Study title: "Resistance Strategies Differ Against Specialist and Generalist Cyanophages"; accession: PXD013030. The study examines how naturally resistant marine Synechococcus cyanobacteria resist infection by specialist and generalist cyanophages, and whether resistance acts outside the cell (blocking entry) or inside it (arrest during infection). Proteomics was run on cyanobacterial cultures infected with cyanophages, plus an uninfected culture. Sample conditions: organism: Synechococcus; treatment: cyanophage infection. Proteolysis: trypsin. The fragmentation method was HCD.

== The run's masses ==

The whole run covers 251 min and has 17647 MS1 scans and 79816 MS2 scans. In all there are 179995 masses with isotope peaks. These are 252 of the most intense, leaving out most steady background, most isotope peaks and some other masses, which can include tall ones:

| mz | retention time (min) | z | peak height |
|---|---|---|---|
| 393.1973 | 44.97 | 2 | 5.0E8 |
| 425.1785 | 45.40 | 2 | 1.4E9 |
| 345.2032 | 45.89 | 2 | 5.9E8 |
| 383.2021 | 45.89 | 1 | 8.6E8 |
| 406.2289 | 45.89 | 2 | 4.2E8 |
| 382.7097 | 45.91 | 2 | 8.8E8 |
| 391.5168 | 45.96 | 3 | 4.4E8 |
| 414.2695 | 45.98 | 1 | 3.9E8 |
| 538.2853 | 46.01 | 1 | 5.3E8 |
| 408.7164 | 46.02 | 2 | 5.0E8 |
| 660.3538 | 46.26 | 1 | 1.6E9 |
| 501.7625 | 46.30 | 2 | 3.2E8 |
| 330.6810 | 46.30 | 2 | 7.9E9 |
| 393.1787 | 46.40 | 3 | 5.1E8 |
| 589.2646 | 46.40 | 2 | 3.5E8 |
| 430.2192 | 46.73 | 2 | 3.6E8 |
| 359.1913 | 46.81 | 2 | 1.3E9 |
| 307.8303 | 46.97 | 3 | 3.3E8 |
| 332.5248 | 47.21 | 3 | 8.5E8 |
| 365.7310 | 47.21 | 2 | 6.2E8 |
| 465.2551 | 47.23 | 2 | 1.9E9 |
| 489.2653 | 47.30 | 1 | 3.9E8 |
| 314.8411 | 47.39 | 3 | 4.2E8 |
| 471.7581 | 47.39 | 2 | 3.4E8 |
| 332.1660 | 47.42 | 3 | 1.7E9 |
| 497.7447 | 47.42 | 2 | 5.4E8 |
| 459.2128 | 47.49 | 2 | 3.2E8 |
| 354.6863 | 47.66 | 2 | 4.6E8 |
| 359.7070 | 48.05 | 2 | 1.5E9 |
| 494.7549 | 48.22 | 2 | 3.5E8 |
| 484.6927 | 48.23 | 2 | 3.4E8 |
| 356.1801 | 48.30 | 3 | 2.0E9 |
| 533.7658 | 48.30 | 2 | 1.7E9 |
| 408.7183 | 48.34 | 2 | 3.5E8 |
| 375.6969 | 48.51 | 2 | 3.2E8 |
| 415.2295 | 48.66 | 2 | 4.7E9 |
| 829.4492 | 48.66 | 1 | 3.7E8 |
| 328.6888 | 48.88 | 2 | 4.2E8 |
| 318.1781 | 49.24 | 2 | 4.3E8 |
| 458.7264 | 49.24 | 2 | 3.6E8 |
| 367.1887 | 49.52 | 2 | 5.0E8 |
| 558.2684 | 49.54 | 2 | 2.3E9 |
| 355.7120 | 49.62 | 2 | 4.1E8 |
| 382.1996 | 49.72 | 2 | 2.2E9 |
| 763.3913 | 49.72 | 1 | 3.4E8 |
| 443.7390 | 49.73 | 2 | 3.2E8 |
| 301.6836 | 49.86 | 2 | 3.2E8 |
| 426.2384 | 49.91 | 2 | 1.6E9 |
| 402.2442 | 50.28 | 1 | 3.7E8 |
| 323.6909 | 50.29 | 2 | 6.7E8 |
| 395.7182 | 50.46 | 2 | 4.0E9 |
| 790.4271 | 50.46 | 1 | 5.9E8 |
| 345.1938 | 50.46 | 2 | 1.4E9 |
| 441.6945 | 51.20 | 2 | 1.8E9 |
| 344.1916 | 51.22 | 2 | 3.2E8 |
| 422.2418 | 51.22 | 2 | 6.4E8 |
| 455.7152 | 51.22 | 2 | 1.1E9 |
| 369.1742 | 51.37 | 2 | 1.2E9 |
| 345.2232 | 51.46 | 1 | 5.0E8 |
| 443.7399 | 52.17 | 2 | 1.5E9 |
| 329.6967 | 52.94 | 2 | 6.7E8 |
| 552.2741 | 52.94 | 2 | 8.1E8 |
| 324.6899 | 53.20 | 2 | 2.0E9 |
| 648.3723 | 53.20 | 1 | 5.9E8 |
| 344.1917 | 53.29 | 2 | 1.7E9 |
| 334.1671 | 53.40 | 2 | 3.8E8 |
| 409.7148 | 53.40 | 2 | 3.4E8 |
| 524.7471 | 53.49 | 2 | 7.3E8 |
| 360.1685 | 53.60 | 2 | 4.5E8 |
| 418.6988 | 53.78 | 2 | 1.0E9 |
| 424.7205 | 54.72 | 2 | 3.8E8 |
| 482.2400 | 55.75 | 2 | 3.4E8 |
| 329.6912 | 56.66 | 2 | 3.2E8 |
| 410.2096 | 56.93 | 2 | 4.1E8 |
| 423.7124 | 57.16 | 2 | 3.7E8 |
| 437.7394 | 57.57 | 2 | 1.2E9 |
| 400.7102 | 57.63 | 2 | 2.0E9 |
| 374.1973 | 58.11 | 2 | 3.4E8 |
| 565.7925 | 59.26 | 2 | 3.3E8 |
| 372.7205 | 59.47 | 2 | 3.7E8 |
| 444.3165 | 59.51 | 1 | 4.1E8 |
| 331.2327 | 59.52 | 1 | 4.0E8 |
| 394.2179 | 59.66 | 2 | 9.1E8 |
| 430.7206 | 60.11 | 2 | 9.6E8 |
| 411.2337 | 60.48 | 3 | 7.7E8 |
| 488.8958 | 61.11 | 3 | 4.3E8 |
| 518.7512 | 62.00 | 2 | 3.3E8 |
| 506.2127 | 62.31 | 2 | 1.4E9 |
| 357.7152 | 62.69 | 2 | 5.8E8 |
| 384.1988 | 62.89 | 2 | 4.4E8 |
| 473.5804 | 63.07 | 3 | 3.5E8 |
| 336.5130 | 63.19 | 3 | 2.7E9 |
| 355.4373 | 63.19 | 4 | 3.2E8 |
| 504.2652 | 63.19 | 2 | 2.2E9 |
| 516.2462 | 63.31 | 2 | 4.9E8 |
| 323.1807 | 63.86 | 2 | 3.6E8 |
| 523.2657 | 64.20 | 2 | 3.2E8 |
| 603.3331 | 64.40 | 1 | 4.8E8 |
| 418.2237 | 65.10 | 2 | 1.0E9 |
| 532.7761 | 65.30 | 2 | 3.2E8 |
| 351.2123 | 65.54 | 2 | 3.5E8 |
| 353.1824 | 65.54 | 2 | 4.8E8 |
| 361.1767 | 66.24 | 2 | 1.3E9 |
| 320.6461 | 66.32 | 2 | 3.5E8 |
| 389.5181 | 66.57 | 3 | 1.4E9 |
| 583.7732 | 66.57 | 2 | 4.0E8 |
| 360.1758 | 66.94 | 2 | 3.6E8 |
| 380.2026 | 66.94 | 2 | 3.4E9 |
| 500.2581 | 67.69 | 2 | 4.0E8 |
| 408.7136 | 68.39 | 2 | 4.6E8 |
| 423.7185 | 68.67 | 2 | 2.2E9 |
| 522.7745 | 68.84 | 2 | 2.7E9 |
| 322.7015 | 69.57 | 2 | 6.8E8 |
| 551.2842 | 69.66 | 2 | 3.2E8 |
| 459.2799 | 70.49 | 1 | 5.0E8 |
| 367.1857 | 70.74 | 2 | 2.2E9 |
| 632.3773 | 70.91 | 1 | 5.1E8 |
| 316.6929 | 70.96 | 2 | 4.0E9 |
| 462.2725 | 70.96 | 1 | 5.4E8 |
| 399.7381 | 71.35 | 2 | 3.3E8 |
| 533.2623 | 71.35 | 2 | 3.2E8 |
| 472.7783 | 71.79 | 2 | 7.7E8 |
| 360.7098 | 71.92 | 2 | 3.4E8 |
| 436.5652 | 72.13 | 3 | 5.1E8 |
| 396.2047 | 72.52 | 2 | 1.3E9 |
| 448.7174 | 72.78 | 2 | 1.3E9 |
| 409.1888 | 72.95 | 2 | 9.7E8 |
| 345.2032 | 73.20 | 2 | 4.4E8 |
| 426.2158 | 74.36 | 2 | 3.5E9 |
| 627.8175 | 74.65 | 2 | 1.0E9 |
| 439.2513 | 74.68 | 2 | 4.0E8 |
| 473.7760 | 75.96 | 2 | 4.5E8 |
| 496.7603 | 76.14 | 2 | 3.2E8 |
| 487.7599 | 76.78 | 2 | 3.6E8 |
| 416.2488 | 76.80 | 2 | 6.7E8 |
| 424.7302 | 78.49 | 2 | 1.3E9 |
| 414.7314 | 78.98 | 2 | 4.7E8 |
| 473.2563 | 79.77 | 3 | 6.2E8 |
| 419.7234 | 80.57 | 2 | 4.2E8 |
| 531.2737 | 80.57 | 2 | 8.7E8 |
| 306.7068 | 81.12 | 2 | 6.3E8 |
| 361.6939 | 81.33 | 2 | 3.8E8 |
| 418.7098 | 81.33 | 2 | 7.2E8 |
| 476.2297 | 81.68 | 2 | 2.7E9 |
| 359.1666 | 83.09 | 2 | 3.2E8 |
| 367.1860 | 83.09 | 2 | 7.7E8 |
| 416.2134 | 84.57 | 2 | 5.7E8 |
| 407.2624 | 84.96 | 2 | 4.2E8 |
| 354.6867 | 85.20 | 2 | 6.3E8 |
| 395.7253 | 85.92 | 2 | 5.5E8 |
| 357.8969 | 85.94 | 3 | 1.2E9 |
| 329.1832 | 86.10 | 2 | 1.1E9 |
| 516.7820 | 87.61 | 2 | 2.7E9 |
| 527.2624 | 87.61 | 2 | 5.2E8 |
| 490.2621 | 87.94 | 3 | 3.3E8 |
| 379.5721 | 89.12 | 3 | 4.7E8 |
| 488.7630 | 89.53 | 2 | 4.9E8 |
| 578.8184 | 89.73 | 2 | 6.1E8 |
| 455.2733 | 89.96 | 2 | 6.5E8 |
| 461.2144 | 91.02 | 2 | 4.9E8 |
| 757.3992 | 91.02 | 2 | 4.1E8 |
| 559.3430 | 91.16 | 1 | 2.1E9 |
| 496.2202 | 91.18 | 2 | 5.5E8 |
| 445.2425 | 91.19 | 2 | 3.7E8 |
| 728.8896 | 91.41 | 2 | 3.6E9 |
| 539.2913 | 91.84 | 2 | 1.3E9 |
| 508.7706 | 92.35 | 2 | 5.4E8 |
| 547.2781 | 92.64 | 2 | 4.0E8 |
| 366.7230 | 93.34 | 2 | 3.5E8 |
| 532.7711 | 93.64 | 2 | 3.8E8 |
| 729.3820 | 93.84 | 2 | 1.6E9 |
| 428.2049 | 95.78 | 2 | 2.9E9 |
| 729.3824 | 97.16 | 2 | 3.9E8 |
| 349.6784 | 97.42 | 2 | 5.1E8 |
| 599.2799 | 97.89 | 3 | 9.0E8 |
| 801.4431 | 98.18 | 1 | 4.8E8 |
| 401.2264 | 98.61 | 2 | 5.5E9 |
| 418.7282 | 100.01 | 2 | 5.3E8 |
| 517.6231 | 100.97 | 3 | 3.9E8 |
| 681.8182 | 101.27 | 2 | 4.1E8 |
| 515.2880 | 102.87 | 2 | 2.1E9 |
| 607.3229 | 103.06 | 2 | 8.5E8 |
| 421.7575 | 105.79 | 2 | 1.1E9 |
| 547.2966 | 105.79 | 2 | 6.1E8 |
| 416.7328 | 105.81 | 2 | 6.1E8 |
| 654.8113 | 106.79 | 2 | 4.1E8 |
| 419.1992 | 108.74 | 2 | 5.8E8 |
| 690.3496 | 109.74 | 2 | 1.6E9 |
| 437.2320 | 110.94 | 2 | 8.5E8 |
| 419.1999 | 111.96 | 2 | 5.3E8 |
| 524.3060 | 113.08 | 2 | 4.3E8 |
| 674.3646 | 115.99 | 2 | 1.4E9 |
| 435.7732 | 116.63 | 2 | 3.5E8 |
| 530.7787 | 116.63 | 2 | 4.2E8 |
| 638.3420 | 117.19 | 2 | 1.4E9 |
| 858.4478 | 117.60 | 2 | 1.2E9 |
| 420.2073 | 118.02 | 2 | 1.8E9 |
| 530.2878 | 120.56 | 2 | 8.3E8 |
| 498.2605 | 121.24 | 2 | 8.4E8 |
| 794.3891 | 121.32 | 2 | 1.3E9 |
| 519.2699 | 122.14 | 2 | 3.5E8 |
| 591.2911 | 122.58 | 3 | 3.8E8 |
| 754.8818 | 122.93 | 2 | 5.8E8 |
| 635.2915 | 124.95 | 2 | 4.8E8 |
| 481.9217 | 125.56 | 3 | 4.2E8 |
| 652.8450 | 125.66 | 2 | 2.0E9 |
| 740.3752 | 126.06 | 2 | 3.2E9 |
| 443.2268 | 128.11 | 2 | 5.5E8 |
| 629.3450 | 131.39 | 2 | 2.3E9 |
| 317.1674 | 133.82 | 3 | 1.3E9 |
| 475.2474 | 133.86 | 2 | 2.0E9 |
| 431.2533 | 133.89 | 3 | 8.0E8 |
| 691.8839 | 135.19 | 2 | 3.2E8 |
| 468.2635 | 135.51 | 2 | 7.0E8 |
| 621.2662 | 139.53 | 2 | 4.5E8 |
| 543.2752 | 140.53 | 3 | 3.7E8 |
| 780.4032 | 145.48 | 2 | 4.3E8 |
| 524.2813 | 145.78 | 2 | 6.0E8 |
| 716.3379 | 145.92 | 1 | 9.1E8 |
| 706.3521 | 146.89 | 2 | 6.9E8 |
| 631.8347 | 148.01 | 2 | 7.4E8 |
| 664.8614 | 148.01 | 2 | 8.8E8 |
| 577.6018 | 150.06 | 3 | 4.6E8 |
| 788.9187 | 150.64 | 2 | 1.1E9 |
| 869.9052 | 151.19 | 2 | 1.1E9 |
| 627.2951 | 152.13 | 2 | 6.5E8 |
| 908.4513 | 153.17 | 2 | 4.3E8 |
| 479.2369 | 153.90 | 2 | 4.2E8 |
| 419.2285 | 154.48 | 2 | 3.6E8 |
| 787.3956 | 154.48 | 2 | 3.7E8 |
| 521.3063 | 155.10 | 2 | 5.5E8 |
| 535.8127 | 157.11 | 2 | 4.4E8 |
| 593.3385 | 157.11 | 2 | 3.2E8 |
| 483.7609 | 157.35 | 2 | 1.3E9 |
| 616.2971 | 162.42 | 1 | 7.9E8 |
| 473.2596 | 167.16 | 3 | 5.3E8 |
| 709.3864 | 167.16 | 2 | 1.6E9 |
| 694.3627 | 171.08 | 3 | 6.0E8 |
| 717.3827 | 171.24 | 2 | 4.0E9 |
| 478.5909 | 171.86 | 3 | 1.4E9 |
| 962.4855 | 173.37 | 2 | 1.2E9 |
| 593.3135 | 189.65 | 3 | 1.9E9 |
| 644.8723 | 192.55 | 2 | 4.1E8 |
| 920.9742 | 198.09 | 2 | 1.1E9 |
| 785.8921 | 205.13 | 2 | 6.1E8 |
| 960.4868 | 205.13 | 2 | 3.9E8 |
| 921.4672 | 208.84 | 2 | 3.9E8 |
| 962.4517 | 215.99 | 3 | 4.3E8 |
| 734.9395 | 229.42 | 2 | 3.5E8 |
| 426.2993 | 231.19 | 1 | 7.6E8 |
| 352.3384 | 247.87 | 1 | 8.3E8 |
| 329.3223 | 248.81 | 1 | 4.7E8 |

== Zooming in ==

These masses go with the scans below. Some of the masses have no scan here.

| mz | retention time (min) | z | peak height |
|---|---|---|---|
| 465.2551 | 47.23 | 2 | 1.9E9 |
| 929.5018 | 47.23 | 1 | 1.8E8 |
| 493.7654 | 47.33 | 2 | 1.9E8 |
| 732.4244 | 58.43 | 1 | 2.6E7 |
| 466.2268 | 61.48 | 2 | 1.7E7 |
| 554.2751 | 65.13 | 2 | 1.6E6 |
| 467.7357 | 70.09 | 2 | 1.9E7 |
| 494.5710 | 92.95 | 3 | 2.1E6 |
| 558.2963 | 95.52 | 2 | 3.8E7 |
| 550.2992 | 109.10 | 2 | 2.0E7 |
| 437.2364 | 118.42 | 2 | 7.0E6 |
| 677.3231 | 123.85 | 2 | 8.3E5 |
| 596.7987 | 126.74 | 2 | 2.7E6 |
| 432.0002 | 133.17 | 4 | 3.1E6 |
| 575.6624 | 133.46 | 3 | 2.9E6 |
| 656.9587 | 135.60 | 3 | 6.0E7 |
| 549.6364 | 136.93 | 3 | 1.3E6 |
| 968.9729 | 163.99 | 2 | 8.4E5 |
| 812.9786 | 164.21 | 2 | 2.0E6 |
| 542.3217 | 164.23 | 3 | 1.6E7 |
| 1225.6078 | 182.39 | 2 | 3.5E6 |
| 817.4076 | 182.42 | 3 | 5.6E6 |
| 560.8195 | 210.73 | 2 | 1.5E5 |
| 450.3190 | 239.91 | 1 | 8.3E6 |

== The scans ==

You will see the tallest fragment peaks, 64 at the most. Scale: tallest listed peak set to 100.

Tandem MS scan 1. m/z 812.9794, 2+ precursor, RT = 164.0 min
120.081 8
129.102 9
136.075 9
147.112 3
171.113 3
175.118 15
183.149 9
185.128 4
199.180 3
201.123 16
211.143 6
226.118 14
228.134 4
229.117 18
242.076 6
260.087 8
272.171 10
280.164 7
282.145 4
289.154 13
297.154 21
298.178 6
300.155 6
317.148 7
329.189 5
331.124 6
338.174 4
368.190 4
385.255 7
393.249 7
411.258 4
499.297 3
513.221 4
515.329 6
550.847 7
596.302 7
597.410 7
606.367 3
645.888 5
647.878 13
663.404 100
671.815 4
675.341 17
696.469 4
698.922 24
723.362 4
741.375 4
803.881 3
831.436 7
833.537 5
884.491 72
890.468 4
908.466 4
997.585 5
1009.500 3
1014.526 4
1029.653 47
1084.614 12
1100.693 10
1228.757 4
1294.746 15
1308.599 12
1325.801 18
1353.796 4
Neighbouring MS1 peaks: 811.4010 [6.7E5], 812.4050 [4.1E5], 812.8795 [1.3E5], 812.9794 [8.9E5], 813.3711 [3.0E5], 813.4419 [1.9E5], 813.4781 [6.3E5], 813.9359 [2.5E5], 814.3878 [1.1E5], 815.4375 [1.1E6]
Assigned peaks: [(175.118, "y1"), (272.171, "y2"), (385.255, "y3"), (597.410, "y5"), (696.469, "y6"), (833.537, "y7"), (1029.653, "y9"), (515.329, "y9^2"), (1100.693, "y10"), (550.847, "y10^2"), (1228.757, "y11"), (1325.801, "y12"), (663.404, "y12^2"), (698.922, "y13^2"), (229.117, "b2"), (300.155, "b3"), (596.302, "b6"), (1353.796, "b13"), (606.367, "y11-17^2"), (282.145, "b3-18"), (675.341, "b7-18"), (201.123, "a2"), (183.149, "internal IP-28"), (185.128, "internal IA"), (211.143, "internal IP"), (226.118, "internal PQ"), (297.154, "internal APQ"), (368.190, "internal APQA")]
Top candidate: DIAPQAPVHVLVIPR
Conf.: 99%
Competing matches: n/a

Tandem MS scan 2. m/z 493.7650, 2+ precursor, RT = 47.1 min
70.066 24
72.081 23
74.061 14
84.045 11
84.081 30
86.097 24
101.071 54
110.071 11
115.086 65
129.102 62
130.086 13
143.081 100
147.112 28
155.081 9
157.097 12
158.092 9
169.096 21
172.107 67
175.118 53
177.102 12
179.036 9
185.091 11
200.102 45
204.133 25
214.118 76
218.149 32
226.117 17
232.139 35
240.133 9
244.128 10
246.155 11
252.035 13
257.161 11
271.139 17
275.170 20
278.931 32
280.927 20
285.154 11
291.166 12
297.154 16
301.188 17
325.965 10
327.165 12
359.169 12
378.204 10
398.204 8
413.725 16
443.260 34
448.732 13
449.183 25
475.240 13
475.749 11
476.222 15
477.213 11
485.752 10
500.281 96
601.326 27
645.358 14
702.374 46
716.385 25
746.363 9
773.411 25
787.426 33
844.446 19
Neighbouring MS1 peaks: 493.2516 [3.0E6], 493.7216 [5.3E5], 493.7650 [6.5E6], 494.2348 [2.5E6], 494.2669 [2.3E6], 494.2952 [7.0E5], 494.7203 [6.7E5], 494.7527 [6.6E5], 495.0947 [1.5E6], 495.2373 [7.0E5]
Assigned peaks: nothing assigned
Top candidate: none found

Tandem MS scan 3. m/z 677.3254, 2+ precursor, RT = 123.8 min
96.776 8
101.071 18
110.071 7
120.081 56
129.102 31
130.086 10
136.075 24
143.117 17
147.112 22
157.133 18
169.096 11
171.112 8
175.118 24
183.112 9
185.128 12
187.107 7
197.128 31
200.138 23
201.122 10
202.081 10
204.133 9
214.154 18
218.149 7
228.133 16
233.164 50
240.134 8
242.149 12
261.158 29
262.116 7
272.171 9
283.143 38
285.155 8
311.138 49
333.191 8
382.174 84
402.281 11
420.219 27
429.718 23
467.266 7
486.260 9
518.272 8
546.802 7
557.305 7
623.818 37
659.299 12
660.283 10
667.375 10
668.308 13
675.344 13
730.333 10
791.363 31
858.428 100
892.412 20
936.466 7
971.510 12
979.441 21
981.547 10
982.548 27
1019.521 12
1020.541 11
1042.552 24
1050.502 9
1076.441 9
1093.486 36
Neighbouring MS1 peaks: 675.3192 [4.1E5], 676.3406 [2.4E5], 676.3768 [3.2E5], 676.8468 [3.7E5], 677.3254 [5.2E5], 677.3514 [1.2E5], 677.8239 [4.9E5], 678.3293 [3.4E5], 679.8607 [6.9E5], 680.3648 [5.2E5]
Assigned peaks: [(147.112, "y1"), (333.191, "y2"), (518.272, "y4"), (791.363, "y7"), (892.412, "y8"), (979.441, "y9"), (1093.486, "y10"), (261.158, "b2"), (129.102, "y1-18"), (130.086, "y1-17"), (233.164, "a2"), (101.071, "imm Q"), (120.081, "imm F")]
Top candidate: LFNSTGSEGQWK
Conf.: 99%
Competing matches: n/a

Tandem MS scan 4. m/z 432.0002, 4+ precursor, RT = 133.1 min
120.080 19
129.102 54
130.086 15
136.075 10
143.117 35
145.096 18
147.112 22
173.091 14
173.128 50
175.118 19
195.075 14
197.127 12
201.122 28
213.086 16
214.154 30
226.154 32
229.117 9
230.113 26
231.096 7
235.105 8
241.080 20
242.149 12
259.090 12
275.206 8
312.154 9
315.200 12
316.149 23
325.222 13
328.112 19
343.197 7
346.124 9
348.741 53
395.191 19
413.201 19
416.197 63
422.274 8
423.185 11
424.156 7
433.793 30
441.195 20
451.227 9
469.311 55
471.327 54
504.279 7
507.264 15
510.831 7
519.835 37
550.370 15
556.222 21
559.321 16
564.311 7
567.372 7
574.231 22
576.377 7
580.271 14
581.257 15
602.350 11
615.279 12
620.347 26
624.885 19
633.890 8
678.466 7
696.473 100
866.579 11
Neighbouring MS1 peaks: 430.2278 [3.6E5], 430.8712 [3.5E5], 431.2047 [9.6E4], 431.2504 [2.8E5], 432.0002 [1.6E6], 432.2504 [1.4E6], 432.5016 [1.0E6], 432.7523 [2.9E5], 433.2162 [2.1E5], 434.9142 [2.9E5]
Assigned peaks: [(147.112, "y1"), (275.206, "y2"), (471.327, "y4"), (696.473, "y6"), (348.741, "y6^2"), (866.579, "y8"), (433.793, "y8^2"), (469.311, "y9^2"), (519.835, "y10^2"), (576.377, "y11^2"), (633.890, "y12^2"), (259.090, "b2"), (346.124, "b3"), (574.231, "b5"), (129.102, "y1-18"), (130.086, "y1-17"), (510.831, "y10-18^2"), (567.372, "y11-18^2"), (624.885, "y12-18^2"), (241.080, "b2-18"), (328.112, "b3-18"), (441.195, "b4-18"), (556.222, "b5-18"), (231.096, "a2"), (145.096, "internal TA-28"), (173.091, "internal TA"), (173.128, "internal SI-28"), (197.127, "internal PV"), (201.122, "internal SI"), (226.154, "internal PK"), (229.117, "internal ID"), (230.113, "internal TAG"), (242.149, "internal AGI"), (316.149, "internal SID"), (325.222, "internal KPV"), (343.197, "internal LTAG"), (422.274, "internal PKPV"), (550.370, "internal PKPVK")]
Top candidate: EESIDLTAGIPKPVKK
Conf.: 99%
Competing matches: n/a

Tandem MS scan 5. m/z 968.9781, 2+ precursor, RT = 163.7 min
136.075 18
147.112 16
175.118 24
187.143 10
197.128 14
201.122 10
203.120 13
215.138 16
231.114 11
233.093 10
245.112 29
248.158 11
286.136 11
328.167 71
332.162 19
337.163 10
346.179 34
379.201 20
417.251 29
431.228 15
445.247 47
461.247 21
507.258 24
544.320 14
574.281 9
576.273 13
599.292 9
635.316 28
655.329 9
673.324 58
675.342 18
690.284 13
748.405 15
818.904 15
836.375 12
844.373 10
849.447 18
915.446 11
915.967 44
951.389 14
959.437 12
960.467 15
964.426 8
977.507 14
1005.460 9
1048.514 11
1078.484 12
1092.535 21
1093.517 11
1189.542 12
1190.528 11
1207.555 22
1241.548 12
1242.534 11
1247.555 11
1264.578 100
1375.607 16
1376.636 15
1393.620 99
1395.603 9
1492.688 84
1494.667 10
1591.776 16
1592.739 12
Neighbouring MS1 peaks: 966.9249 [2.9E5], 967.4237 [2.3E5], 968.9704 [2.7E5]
Assigned peaks: [(147.112, "y1"), (248.158, "y2"), (379.201, "y3"), (507.258, "y4"), (635.316, "y5"), (748.405, "y6"), (849.447, "y7"), (977.507, "y8"), (1092.535, "y9"), (1207.555, "y10"), (1264.578, "y11"), (1393.620, "y12"), (1492.688, "y13"), (1591.776, "y14"), (215.138, "b2"), (346.179, "b3"), (445.247, "b4"), (544.320, "b5"), (1189.542, "b11"), (1190.528, "y10-17"), (1247.555, "y11-17"), (1375.607, "y12-18"), (197.128, "b2-18"), (328.167, "b3-18"), (187.143, "a2"), (417.251, "a4"), (960.467, "parent-17^2"), (203.120, "internal MV-28"), (231.114, "internal MV"), (233.093, "internal TM"), (332.162, "internal TMV"), (431.228, "internal TMVV")]
Top candidate: LTMVVEGDDQTLQQMTK
Conf.: 90%
Competing matches: n/a

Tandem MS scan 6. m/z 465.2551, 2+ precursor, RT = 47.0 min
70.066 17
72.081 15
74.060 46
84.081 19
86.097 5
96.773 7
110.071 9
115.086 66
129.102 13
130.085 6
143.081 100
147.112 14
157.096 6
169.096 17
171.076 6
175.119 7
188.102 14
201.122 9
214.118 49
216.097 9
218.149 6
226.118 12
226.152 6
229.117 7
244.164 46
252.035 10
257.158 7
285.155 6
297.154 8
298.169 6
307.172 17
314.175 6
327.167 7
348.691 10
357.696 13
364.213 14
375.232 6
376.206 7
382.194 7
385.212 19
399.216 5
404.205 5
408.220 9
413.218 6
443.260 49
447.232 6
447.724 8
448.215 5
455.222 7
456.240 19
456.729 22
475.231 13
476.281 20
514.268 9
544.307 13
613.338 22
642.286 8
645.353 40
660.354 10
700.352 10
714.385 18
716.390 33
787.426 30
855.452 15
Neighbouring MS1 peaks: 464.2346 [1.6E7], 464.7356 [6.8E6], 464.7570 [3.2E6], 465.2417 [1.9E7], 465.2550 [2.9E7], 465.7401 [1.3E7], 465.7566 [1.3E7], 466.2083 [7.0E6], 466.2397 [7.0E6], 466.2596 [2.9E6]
Assigned peaks: [(147.112, "y1"), (218.149, "y2"), (443.260, "y4"), (544.307, "y5"), (645.353, "y6"), (716.390, "y7"), (787.426, "y8"), (143.081, "b2"), (214.118, "b3"), (285.155, "b4"), (129.102, "y1-18"), (130.085, "y1-17"), (201.122, "y2-17"), (314.175, "y6-18^2"), (385.212, "y8-18^2"), (115.086, "a2"), (257.158, "a4"), (226.118, "internal PQ"), (297.154, "internal PQA"), (327.167, "internal TPQ"), (70.066, "imm P"), (74.060, "imm T"), (84.081, "imm K-17")]
Top candidate: AAAATTPQAK
Conf.: 99%
Competing matches: n/a
Probably mixed in: NTTHTLSR [z=2] - y1 175.119, b2 216.097, y3 375.232, y4 476.281, y5 613.338, y6 714.385

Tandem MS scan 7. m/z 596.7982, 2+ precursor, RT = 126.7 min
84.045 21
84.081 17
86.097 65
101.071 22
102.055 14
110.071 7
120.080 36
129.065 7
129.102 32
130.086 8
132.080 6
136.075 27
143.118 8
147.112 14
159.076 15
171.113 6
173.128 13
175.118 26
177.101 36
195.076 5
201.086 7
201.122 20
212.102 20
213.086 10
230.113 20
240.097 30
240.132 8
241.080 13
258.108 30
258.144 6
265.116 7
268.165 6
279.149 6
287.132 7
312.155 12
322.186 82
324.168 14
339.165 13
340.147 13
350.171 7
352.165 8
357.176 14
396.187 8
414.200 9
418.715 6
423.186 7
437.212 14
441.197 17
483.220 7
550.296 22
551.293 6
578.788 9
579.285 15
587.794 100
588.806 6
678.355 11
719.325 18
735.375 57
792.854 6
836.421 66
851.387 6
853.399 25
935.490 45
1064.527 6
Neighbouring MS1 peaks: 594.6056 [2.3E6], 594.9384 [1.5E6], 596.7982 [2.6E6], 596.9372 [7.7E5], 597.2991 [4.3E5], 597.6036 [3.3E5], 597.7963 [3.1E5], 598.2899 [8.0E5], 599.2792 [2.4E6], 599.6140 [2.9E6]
Assigned peaks: [(175.118, "y1"), (322.186, "y2"), (437.212, "y3"), (550.296, "y4"), (678.355, "y5"), (735.375, "y6"), (836.421, "y7"), (418.715, "y7^2"), (935.490, "y8"), (1064.527, "y9"), (258.108, "b2"), (357.176, "b3"), (240.097, "b2-18"), (241.080, "b2-17"), (339.165, "b3-18"), (340.147, "b3-17"), (441.197, "b4-17"), (853.399, "b8-18"), (101.071, "a1"), (230.113, "a2"), (587.794, "parent-18^2"), (159.076, "internal TG"), (173.128, "internal VT-28"), (201.122, "internal VT"), (240.132, "internal VTG-18"), (258.144, "internal VTG"), (287.132, "internal TGQ"), (414.200, "internal GQLD"), (84.045, "imm E-18"), (86.097, "imm L/I"), (102.055, "imm E"), (120.080, "imm F")]
Top candidate: QEVTGQLDFR
Conf.: 99%
Competing matches: n/a

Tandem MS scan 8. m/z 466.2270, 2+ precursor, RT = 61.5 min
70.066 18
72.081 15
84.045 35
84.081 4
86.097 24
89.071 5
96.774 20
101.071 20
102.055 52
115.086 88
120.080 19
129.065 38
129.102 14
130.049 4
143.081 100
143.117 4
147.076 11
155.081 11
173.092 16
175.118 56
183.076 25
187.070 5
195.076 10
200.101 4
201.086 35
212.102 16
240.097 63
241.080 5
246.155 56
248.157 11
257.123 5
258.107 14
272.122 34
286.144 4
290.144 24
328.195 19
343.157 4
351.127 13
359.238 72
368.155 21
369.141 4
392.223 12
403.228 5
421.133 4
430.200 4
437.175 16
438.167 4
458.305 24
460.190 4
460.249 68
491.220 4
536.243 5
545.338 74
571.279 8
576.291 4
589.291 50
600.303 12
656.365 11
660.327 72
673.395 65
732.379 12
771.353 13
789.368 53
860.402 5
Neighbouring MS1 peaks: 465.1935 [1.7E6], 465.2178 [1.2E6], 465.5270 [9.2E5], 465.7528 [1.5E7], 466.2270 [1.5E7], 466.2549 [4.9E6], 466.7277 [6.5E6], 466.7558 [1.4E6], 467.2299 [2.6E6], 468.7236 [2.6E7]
Assigned peaks: [(175.118, "y1"), (290.144, "y2"), (403.228, "y3"), (460.249, "y4"), (589.291, "y5"), (660.327, "y6"), (789.368, "y7"), (860.402, "y8"), (143.081, "b2"), (272.122, "b3"), (343.157, "b4"), (571.279, "y5-18"), (286.144, "y5-18^2"), (771.353, "y7-18"), (115.086, "a2"), (84.045, "imm E-18"), (86.097, "imm L/I"), (102.055, "imm E")]
Top candidate: AAEAEGLDR
Conf.: 99%
Competing matches: n/a
Probably mixed in: EQQSVIAR [z=2] - y2 246.155, b2 258.107, y3 359.238, y4 458.305, y5 545.338, y6 673.395

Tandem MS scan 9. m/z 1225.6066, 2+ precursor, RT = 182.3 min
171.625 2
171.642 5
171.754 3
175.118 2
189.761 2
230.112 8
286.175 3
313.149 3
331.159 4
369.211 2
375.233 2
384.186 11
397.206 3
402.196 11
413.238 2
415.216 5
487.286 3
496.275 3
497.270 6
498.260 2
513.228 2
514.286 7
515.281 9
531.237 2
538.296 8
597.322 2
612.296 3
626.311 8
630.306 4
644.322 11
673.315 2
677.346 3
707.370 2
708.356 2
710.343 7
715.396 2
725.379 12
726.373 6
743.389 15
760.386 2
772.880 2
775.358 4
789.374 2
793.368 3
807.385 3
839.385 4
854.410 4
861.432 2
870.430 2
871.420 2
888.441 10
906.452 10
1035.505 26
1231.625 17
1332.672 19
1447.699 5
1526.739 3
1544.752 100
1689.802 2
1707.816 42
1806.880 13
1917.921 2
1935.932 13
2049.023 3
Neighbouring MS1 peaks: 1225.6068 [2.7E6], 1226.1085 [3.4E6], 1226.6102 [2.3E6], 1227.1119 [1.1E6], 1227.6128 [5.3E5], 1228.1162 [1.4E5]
Assigned peaks: [(175.118, "y1"), (375.233, "y3"), (538.296, "y4"), (710.343, "y6"), (839.385, "y7"), (1035.505, "y9"), (1231.625, "y11"), (1332.672, "y12"), (1447.699, "y13"), (1544.752, "y14"), (772.880, "y14^2"), (1707.816, "y15"), (854.410, "y15^2"), (1806.880, "y16"), (1935.932, "y17"), (2049.023, "y18"), (230.112, "b2"), (331.159, "b3"), (402.196, "b4"), (515.281, "b5"), (644.322, "b6"), (743.389, "b7"), (906.452, "b8"), (1526.739, "y14-18"), (1689.802, "y15-18"), (1917.921, "y17-18"), (313.149, "b3-18"), (384.186, "b4-18"), (497.270, "b5-18"), (626.311, "b6-18"), (725.379, "b7-18"), (888.441, "b8-18"), (487.286, "a5"), (715.396, "a7"), (286.175, "internal TAI"), (413.238, "internal AIEV"), (415.216, "internal TAIE")]
Top candidate: TQTAIEVYPDTPVPVEGDYSLR
Conf.: 99%
Competing matches: n/a

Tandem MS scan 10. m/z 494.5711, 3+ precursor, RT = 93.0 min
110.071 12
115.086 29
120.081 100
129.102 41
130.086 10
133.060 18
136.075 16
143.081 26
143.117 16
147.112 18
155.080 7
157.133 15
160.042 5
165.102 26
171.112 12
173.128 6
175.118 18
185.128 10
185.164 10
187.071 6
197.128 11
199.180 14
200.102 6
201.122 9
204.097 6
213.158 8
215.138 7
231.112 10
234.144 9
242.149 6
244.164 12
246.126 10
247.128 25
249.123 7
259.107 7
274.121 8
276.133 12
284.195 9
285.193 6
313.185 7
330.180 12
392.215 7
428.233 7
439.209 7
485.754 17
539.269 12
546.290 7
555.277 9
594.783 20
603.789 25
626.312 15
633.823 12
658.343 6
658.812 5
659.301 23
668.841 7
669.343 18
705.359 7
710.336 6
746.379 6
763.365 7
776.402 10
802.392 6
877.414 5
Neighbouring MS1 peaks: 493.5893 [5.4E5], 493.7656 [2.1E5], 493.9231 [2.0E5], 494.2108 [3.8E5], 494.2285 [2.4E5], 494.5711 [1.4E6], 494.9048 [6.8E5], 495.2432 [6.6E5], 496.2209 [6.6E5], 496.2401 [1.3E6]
Assigned peaks: [(147.112, "y1"), (234.144, "y2"), (392.215, "y4"), (555.277, "y5"), (626.312, "y6"), (763.365, "y7"), (877.414, "y8"), (439.209, "y8^2"), (539.269, "y10^2"), (603.789, "y11^2"), (276.133, "b2"), (129.102, "y1-18"), (130.086, "y1-17"), (594.783, "y11-18^2"), (658.812, "y12-18^2"), (259.107, "b2-17"), (659.301, "b12-18^2"), (110.071, "imm H"), (120.081, "imm F"), (136.075, "imm Y")]
Top candidate: FQESLNHAYSASK
Conf.: 99%
Competing matches: n/a

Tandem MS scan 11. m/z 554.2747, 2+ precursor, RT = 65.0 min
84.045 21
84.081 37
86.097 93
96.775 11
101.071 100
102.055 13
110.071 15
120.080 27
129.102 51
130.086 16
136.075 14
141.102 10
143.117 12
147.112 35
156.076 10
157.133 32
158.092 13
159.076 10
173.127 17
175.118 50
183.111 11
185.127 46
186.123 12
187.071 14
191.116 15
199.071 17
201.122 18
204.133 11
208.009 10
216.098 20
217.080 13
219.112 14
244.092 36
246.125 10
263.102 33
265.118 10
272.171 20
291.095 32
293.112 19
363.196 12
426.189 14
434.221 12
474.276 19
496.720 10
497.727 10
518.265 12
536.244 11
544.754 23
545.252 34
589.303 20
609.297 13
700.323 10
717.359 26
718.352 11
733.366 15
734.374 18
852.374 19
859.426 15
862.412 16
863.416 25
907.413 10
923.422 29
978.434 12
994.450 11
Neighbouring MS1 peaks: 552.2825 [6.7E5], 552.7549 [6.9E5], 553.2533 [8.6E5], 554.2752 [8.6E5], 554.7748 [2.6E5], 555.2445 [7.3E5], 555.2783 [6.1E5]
Assigned peaks: [(175.118, "y1"), (363.196, "y3"), (609.297, "y5"), (852.374, "y7"), (923.422, "y8"), (994.450, "y9"), (497.727, "y9^2"), (185.127, "b2"), (158.092, "y1-17"), (859.426, "y8-64"), (157.133, "a2"), (84.045, "imm Q-17"), (86.097, "imm L/I"), (101.071, "imm Q")]
Top candidate: LAADQM[Oxidation]VTSR
Conf.: 99%
Competing matches: n/a

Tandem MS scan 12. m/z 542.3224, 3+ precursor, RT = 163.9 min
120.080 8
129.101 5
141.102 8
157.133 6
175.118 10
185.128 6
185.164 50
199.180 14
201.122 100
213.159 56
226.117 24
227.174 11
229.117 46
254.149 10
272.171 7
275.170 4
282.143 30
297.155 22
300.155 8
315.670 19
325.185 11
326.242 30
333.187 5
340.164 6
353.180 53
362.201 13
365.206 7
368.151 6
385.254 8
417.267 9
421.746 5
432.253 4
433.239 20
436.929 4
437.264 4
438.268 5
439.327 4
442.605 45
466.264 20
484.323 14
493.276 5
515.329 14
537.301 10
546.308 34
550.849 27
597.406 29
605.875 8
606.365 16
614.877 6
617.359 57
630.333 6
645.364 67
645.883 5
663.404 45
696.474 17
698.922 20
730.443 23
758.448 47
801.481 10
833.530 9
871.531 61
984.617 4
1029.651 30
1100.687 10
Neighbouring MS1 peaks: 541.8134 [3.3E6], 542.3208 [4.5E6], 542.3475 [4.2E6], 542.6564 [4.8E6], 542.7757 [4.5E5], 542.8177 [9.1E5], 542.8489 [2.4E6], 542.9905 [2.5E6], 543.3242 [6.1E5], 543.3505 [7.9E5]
Same neutral mass as scan 1, at another charge and at about the same time. The peaks in common include scan 1's y6, y7, y9, y9^2, y10, y10^2, y12^2 and y13^2.
Assigned peaks: [(175.118, "y1"), (272.171, "y2"), (385.254, "y3"), (484.323, "y4"), (597.406, "y5"), (696.474, "y6"), (833.530, "y7"), (417.267, "y7^2"), (1029.651, "y9"), (515.329, "y9^2"), (1100.687, "y10"), (550.849, "y10^2"), (614.877, "y11^2"), (663.404, "y12^2"), (442.605, "y12^3"), (698.922, "y13^2"), (229.117, "b2"), (300.155, "b3"), (606.365, "y11-17^2"), (282.143, "b3-18"), (201.122, "a2"), (297.155, "internal APQ"), (326.242, "internal LVI"), (493.276, "internal PQAPV"), (630.333, "internal PQAPVH")]
Top candidate: DIAPQAPVHVLVIPR
Conf.: 99%
Competing matches: n/a

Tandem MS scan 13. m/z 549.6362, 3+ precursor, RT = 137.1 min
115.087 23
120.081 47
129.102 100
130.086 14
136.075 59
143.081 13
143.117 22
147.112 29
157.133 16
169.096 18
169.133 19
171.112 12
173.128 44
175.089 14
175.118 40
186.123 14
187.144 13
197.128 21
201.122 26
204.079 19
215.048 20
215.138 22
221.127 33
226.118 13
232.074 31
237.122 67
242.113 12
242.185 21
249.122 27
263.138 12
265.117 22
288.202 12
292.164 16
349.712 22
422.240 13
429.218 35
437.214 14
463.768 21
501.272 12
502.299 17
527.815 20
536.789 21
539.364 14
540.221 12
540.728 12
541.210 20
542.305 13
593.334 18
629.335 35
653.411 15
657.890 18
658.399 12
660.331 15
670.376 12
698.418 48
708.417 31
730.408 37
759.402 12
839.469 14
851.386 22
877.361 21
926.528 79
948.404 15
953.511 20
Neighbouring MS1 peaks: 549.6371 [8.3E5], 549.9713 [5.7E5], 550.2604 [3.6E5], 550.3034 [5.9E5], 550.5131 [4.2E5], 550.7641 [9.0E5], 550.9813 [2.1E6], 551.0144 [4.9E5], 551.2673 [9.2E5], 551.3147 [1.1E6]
Assigned peaks: [(147.112, "y1"), (730.408, "y8"), (926.528, "y10"), (463.768, "y10^2"), (527.815, "y11^2"), (657.890, "y13^2"), (708.417, "y14^2"), (232.074, "b2"), (129.102, "y1-18"), (130.086, "y1-17"), (204.079, "a2"), (120.081, "imm F")]
Top candidate: AC[Carbamidomethyl]TFLKPVGGGEAIVK
Conf.: 90%
Competing matches: n/a

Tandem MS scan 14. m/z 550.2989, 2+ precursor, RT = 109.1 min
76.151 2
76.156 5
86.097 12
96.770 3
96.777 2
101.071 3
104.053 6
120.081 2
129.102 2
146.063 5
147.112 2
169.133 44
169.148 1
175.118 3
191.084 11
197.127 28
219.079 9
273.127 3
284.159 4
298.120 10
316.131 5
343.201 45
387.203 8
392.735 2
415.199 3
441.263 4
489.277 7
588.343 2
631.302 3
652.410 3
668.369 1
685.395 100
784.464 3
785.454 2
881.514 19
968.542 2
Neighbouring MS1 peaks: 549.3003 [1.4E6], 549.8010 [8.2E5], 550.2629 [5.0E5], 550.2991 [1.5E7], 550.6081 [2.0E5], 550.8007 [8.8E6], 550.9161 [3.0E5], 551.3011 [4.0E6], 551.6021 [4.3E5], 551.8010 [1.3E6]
Assigned peaks: [(175.118, "y1"), (489.277, "y4"), (588.343, "y5"), (685.395, "y6"), (343.201, "y6^2"), (784.464, "y7"), (392.735, "y7^2"), (881.514, "y8"), (441.263, "y8^2"), (968.542, "y9"), (219.079, "b2"), (316.131, "b3"), (415.199, "b4"), (668.369, "y6-17"), (298.120, "b3-18"), (191.084, "a2"), (387.203, "a4"), (169.133, "internal PV-28"), (197.127, "internal PV"), (284.159, "internal SPV"), (101.071, "imm Q"), (104.053, "imm M")]
Top candidate: MSPVPVSVQR
Conf.: 99%
Competing matches: n/a

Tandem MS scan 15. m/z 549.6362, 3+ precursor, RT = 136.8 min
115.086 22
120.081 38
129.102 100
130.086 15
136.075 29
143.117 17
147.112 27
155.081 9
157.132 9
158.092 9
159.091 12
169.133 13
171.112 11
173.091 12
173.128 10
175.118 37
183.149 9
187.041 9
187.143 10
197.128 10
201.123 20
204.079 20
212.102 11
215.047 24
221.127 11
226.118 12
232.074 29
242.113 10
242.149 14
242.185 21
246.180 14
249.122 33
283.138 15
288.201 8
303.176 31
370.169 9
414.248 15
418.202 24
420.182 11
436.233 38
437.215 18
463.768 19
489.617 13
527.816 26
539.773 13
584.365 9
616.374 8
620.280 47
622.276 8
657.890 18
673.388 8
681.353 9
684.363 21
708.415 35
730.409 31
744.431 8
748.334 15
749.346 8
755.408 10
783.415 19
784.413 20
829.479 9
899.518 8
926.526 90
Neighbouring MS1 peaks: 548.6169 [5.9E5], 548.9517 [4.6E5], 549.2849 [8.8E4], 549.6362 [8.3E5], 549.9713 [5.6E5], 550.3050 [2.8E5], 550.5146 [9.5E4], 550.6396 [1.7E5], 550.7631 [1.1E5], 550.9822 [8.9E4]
Same precursor as scan 13 and at about the same time. Shared peaks include scan 13's b2, y1, y8, y10, y10^2, y11^2, y13^2 and y14^2.
Assigned peaks: [(147.112, "y1"), (246.180, "y2"), (616.374, "y6"), (673.388, "y7"), (730.409, "y8"), (829.479, "y9"), (926.526, "y10"), (463.768, "y10^2"), (527.816, "y11^2"), (584.365, "y12^2"), (657.890, "y13^2"), (708.415, "y14^2"), (232.074, "b2"), (129.102, "y1-18"), (130.086, "y1-17"), (204.079, "a2"), (120.081, "imm F")]
Top candidate: AC[Carbamidomethyl]TFLKPVGGGEAIVK
Conf.: 99%
Competing matches: n/a

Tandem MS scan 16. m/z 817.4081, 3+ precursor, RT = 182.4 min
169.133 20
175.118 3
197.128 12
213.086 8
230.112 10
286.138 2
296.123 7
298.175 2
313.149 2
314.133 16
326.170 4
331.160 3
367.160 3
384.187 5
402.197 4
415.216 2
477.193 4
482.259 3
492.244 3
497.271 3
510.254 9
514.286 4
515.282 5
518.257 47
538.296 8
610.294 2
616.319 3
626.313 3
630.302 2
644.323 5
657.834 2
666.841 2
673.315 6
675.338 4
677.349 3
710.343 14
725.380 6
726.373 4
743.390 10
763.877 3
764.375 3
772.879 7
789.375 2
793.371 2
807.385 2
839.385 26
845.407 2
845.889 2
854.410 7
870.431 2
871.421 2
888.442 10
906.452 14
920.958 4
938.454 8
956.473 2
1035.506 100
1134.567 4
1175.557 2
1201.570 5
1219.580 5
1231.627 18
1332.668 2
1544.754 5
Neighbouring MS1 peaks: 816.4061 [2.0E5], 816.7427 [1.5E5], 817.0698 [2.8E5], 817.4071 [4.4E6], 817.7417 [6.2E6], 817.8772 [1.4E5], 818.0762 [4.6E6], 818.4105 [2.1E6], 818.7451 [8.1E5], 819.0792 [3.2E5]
The same neutral mass as scan 9, in a different charge state and at about the same time. Shared peaks include scan 9's y6, y7, y9, y11, y12, y14, y14^2 and y15^2.
Assigned peaks: [(175.118, "y1"), (538.296, "y4"), (710.343, "y6"), (839.385, "y7"), (938.454, "y8"), (1035.506, "y9"), (518.257, "y9^2"), (1134.567, "y10"), (1231.627, "y11"), (616.319, "y11^2"), (1332.668, "y12"), (666.841, "y12^2"), (1544.754, "y14"), (772.879, "y14^2"), (854.410, "y15^2"), (230.112, "b2"), (331.160, "b3"), (402.197, "b4"), (515.282, "b5"), (644.323, "b6"), (743.390, "b7"), (906.452, "b8"), (1219.580, "b11"), (657.834, "y12-18^2"), (763.877, "y14-18^2"), (845.407, "y15-18^2"), (213.086, "b2-17"), (313.149, "b3-18"), (314.133, "b3-17"), (384.187, "b4-18"), (497.271, "b5-18"), (626.313, "b6-18"), (725.380, "b7-18"), (888.442, "b8-18"), (1201.570, "b11-18"), (169.133, "internal PV-28"), (197.128, "internal PV"), (286.138, "internal VEG"), (298.175, "internal TPV"), (326.170, "internal PVE"), (415.216, "internal TAIE"), (477.193, "internal YPDT"), (510.254, "internal PDTPV"), (764.375, "y14-18^2 iso1")]
Top candidate: TQTAIEVYPDTPVPVEGDYSLR
Conf.: 99%
Competing matches: n/a

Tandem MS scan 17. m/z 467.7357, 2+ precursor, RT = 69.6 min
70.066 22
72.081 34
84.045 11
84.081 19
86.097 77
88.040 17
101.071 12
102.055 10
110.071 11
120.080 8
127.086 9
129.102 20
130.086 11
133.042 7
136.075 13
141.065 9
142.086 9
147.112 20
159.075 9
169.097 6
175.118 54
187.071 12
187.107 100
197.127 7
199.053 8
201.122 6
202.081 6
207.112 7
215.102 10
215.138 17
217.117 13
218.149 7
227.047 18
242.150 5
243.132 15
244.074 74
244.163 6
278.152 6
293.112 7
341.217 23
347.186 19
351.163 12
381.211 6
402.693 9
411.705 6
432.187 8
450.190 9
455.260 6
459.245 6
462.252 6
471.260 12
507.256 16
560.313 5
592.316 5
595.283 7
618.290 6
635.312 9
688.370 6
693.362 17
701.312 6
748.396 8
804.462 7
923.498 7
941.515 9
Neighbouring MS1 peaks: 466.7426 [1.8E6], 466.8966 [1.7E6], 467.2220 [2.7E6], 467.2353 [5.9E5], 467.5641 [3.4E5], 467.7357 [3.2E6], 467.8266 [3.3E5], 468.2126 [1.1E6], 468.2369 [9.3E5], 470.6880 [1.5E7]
Assigned peaks: [(147.112, "y1"), (278.152, "y2"), (507.256, "y4"), (635.312, "y5"), (748.396, "y6"), (187.071, "b2"), (129.102, "y1-18"), (130.086, "y1-17"), (618.290, "y5-17"), (159.075, "a2"), (84.045, "imm Q-17"), (84.081, "imm K-17"), (86.097, "imm L/I"), (88.040, "imm D"), (101.071, "imm Q")]
Top candidate: ADLQTQMK
Conf.: 99%
Competing matches: n/a

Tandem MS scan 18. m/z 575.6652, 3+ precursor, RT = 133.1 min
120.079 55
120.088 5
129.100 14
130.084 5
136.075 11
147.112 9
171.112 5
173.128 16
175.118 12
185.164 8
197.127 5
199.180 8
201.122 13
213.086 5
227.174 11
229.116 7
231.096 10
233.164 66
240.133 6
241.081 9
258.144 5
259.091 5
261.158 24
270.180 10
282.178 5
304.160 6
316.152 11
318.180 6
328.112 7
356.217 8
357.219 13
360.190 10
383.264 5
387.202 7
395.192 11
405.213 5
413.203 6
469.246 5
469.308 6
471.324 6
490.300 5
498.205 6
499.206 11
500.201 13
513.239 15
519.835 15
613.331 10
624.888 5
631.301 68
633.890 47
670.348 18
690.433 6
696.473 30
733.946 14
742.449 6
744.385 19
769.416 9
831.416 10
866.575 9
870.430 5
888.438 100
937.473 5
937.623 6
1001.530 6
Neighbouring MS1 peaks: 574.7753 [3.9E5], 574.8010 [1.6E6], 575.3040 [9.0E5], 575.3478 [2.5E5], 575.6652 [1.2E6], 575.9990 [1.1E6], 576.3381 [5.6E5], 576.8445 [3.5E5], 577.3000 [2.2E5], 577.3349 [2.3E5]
The same neutral mass as scan 4, at another charge and at about the same time. Recurring here: that scan's b2, y1, y4, y6, y8, y9^2, y10^2 and y12^2.
Assigned peaks: [(147.112, "y1"), (471.324, "y4"), (696.473, "y6"), (866.575, "y8"), (937.623, "y9"), (469.308, "y9^2"), (519.835, "y10^2"), (633.890, "y12^2"), (690.433, "y13^2"), (733.946, "y14^2"), (259.091, "b2"), (129.100, "y1-18"), (130.084, "y1-17"), (624.888, "y12-18^2"), (241.081, "b2-18"), (328.112, "b3-18"), (231.096, "a2")]
Top candidate: EESIDLTAGIPKPVKK
Conf.: 99%
Competing matches: n/a
Probably mixed in: FLGSLPTEER [z=2] - y1 175.118, b2 261.158, y2 304.160, b3 318.180, b4 405.213, y5 631.301, y6 744.385, y7 831.416, y8 888.438

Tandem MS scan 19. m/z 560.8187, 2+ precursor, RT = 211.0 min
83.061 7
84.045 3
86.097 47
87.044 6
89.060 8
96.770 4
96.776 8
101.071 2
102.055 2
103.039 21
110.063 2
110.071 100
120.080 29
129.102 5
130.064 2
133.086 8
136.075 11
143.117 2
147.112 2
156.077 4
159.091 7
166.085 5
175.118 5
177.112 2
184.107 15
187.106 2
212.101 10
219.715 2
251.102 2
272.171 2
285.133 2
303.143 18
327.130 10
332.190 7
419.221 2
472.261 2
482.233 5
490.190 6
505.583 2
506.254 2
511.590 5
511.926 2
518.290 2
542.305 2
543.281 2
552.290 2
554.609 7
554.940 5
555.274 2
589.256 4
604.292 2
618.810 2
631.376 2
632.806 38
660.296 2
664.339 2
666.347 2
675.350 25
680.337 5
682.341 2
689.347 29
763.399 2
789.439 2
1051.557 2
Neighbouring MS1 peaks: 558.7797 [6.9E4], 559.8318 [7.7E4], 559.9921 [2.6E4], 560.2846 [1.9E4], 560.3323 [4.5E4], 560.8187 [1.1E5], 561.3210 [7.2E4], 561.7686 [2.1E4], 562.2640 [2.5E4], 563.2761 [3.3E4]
Assigned peaks: nothing assigned
Top candidate: none found

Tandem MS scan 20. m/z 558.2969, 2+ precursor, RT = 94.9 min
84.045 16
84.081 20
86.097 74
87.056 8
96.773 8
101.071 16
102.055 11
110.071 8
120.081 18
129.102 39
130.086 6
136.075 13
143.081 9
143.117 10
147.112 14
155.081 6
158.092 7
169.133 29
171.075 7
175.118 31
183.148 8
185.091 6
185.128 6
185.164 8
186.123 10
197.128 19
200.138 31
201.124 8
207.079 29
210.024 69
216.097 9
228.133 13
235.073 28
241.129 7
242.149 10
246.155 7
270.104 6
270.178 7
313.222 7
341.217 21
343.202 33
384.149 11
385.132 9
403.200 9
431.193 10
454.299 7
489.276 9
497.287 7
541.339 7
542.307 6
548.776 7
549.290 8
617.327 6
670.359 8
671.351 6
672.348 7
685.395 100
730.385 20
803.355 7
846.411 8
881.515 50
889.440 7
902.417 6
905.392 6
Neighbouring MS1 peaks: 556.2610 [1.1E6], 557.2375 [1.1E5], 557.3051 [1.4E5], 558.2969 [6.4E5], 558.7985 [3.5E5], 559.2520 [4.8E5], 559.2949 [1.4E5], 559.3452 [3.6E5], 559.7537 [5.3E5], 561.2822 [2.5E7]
Against scan 14, the neutral mass is about 16.00 Da heavier. The peaks in common include scan 14's y1, y4, y6, y6^2 and y8. Moved by the same mass: that scan's b2 to 235.073, b4 to 431.193.
Assigned peaks: [(175.118, "y1"), (489.276, "y4"), (685.395, "y6"), (343.202, "y6^2"), (881.515, "y8"), (235.073, "b2"), (431.193, "b4"), (158.092, "y1-17"), (171.075, "b2-64"), (207.079, "a2"), (403.200, "a4"), (549.290, "parent-18^2"), (84.045, "imm Q-17"), (101.071, "imm Q")]
Top candidate: M[Oxidation]SPVPVSVQR
Conf.: 90%
Competing matches: n/a

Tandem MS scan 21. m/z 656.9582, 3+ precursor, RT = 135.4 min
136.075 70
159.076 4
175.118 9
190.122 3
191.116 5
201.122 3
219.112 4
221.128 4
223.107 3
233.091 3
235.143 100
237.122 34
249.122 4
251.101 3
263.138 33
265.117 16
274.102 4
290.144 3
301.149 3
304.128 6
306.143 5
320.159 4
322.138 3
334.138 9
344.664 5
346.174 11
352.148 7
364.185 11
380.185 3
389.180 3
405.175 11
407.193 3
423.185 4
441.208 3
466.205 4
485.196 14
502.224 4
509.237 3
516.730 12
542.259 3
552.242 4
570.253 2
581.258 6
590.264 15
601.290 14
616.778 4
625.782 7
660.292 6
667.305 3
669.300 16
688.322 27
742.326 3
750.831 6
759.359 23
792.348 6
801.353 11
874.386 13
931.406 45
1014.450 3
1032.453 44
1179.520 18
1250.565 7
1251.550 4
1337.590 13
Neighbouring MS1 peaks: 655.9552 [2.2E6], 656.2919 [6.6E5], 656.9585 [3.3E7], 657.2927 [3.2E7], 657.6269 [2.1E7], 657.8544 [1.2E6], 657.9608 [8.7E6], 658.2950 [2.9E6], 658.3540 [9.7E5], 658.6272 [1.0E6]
Assigned peaks: nothing assigned
Top candidate: no reliable match

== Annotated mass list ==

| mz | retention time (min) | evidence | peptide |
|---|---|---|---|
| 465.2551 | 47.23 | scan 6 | AAAATTPQAK |
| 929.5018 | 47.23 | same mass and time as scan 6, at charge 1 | AAAATTPQAK |
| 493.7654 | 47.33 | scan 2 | no label |
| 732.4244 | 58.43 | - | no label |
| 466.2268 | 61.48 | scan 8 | AAEAEGLDR |
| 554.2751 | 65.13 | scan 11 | LAADQM[Oxidation]VTSR |
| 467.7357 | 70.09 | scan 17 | ADLQTQMK |
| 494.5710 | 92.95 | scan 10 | FQESLNHAYSASK |
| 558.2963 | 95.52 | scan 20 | M[Oxidation]SPVPVSVQR |
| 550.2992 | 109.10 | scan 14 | MSPVPVSVQR |
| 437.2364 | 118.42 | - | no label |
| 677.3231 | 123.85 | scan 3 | LFNSTGSEGQWK |
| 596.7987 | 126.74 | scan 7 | QEVTGQLDFR |
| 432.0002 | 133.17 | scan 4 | EESIDLTAGIPKPVKK |
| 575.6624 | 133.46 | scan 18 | EESIDLTAGIPKPVKK |
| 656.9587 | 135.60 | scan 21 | no label |
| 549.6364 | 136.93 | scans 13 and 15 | AC[Carbamidomethyl]TFLKPVGGGEAIVK |
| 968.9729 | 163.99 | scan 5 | LTMVVEGDDQTLQQMTK |
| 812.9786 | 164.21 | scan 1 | DIAPQAPVHVLVIPR |
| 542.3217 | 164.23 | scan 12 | DIAPQAPVHVLVIPR |
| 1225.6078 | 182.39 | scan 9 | TQTAIEVYPDTPVPVEGDYSLR |
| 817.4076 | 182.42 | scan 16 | TQTAIEVYPDTPVPVEGDYSLR |
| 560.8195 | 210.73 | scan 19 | no label |
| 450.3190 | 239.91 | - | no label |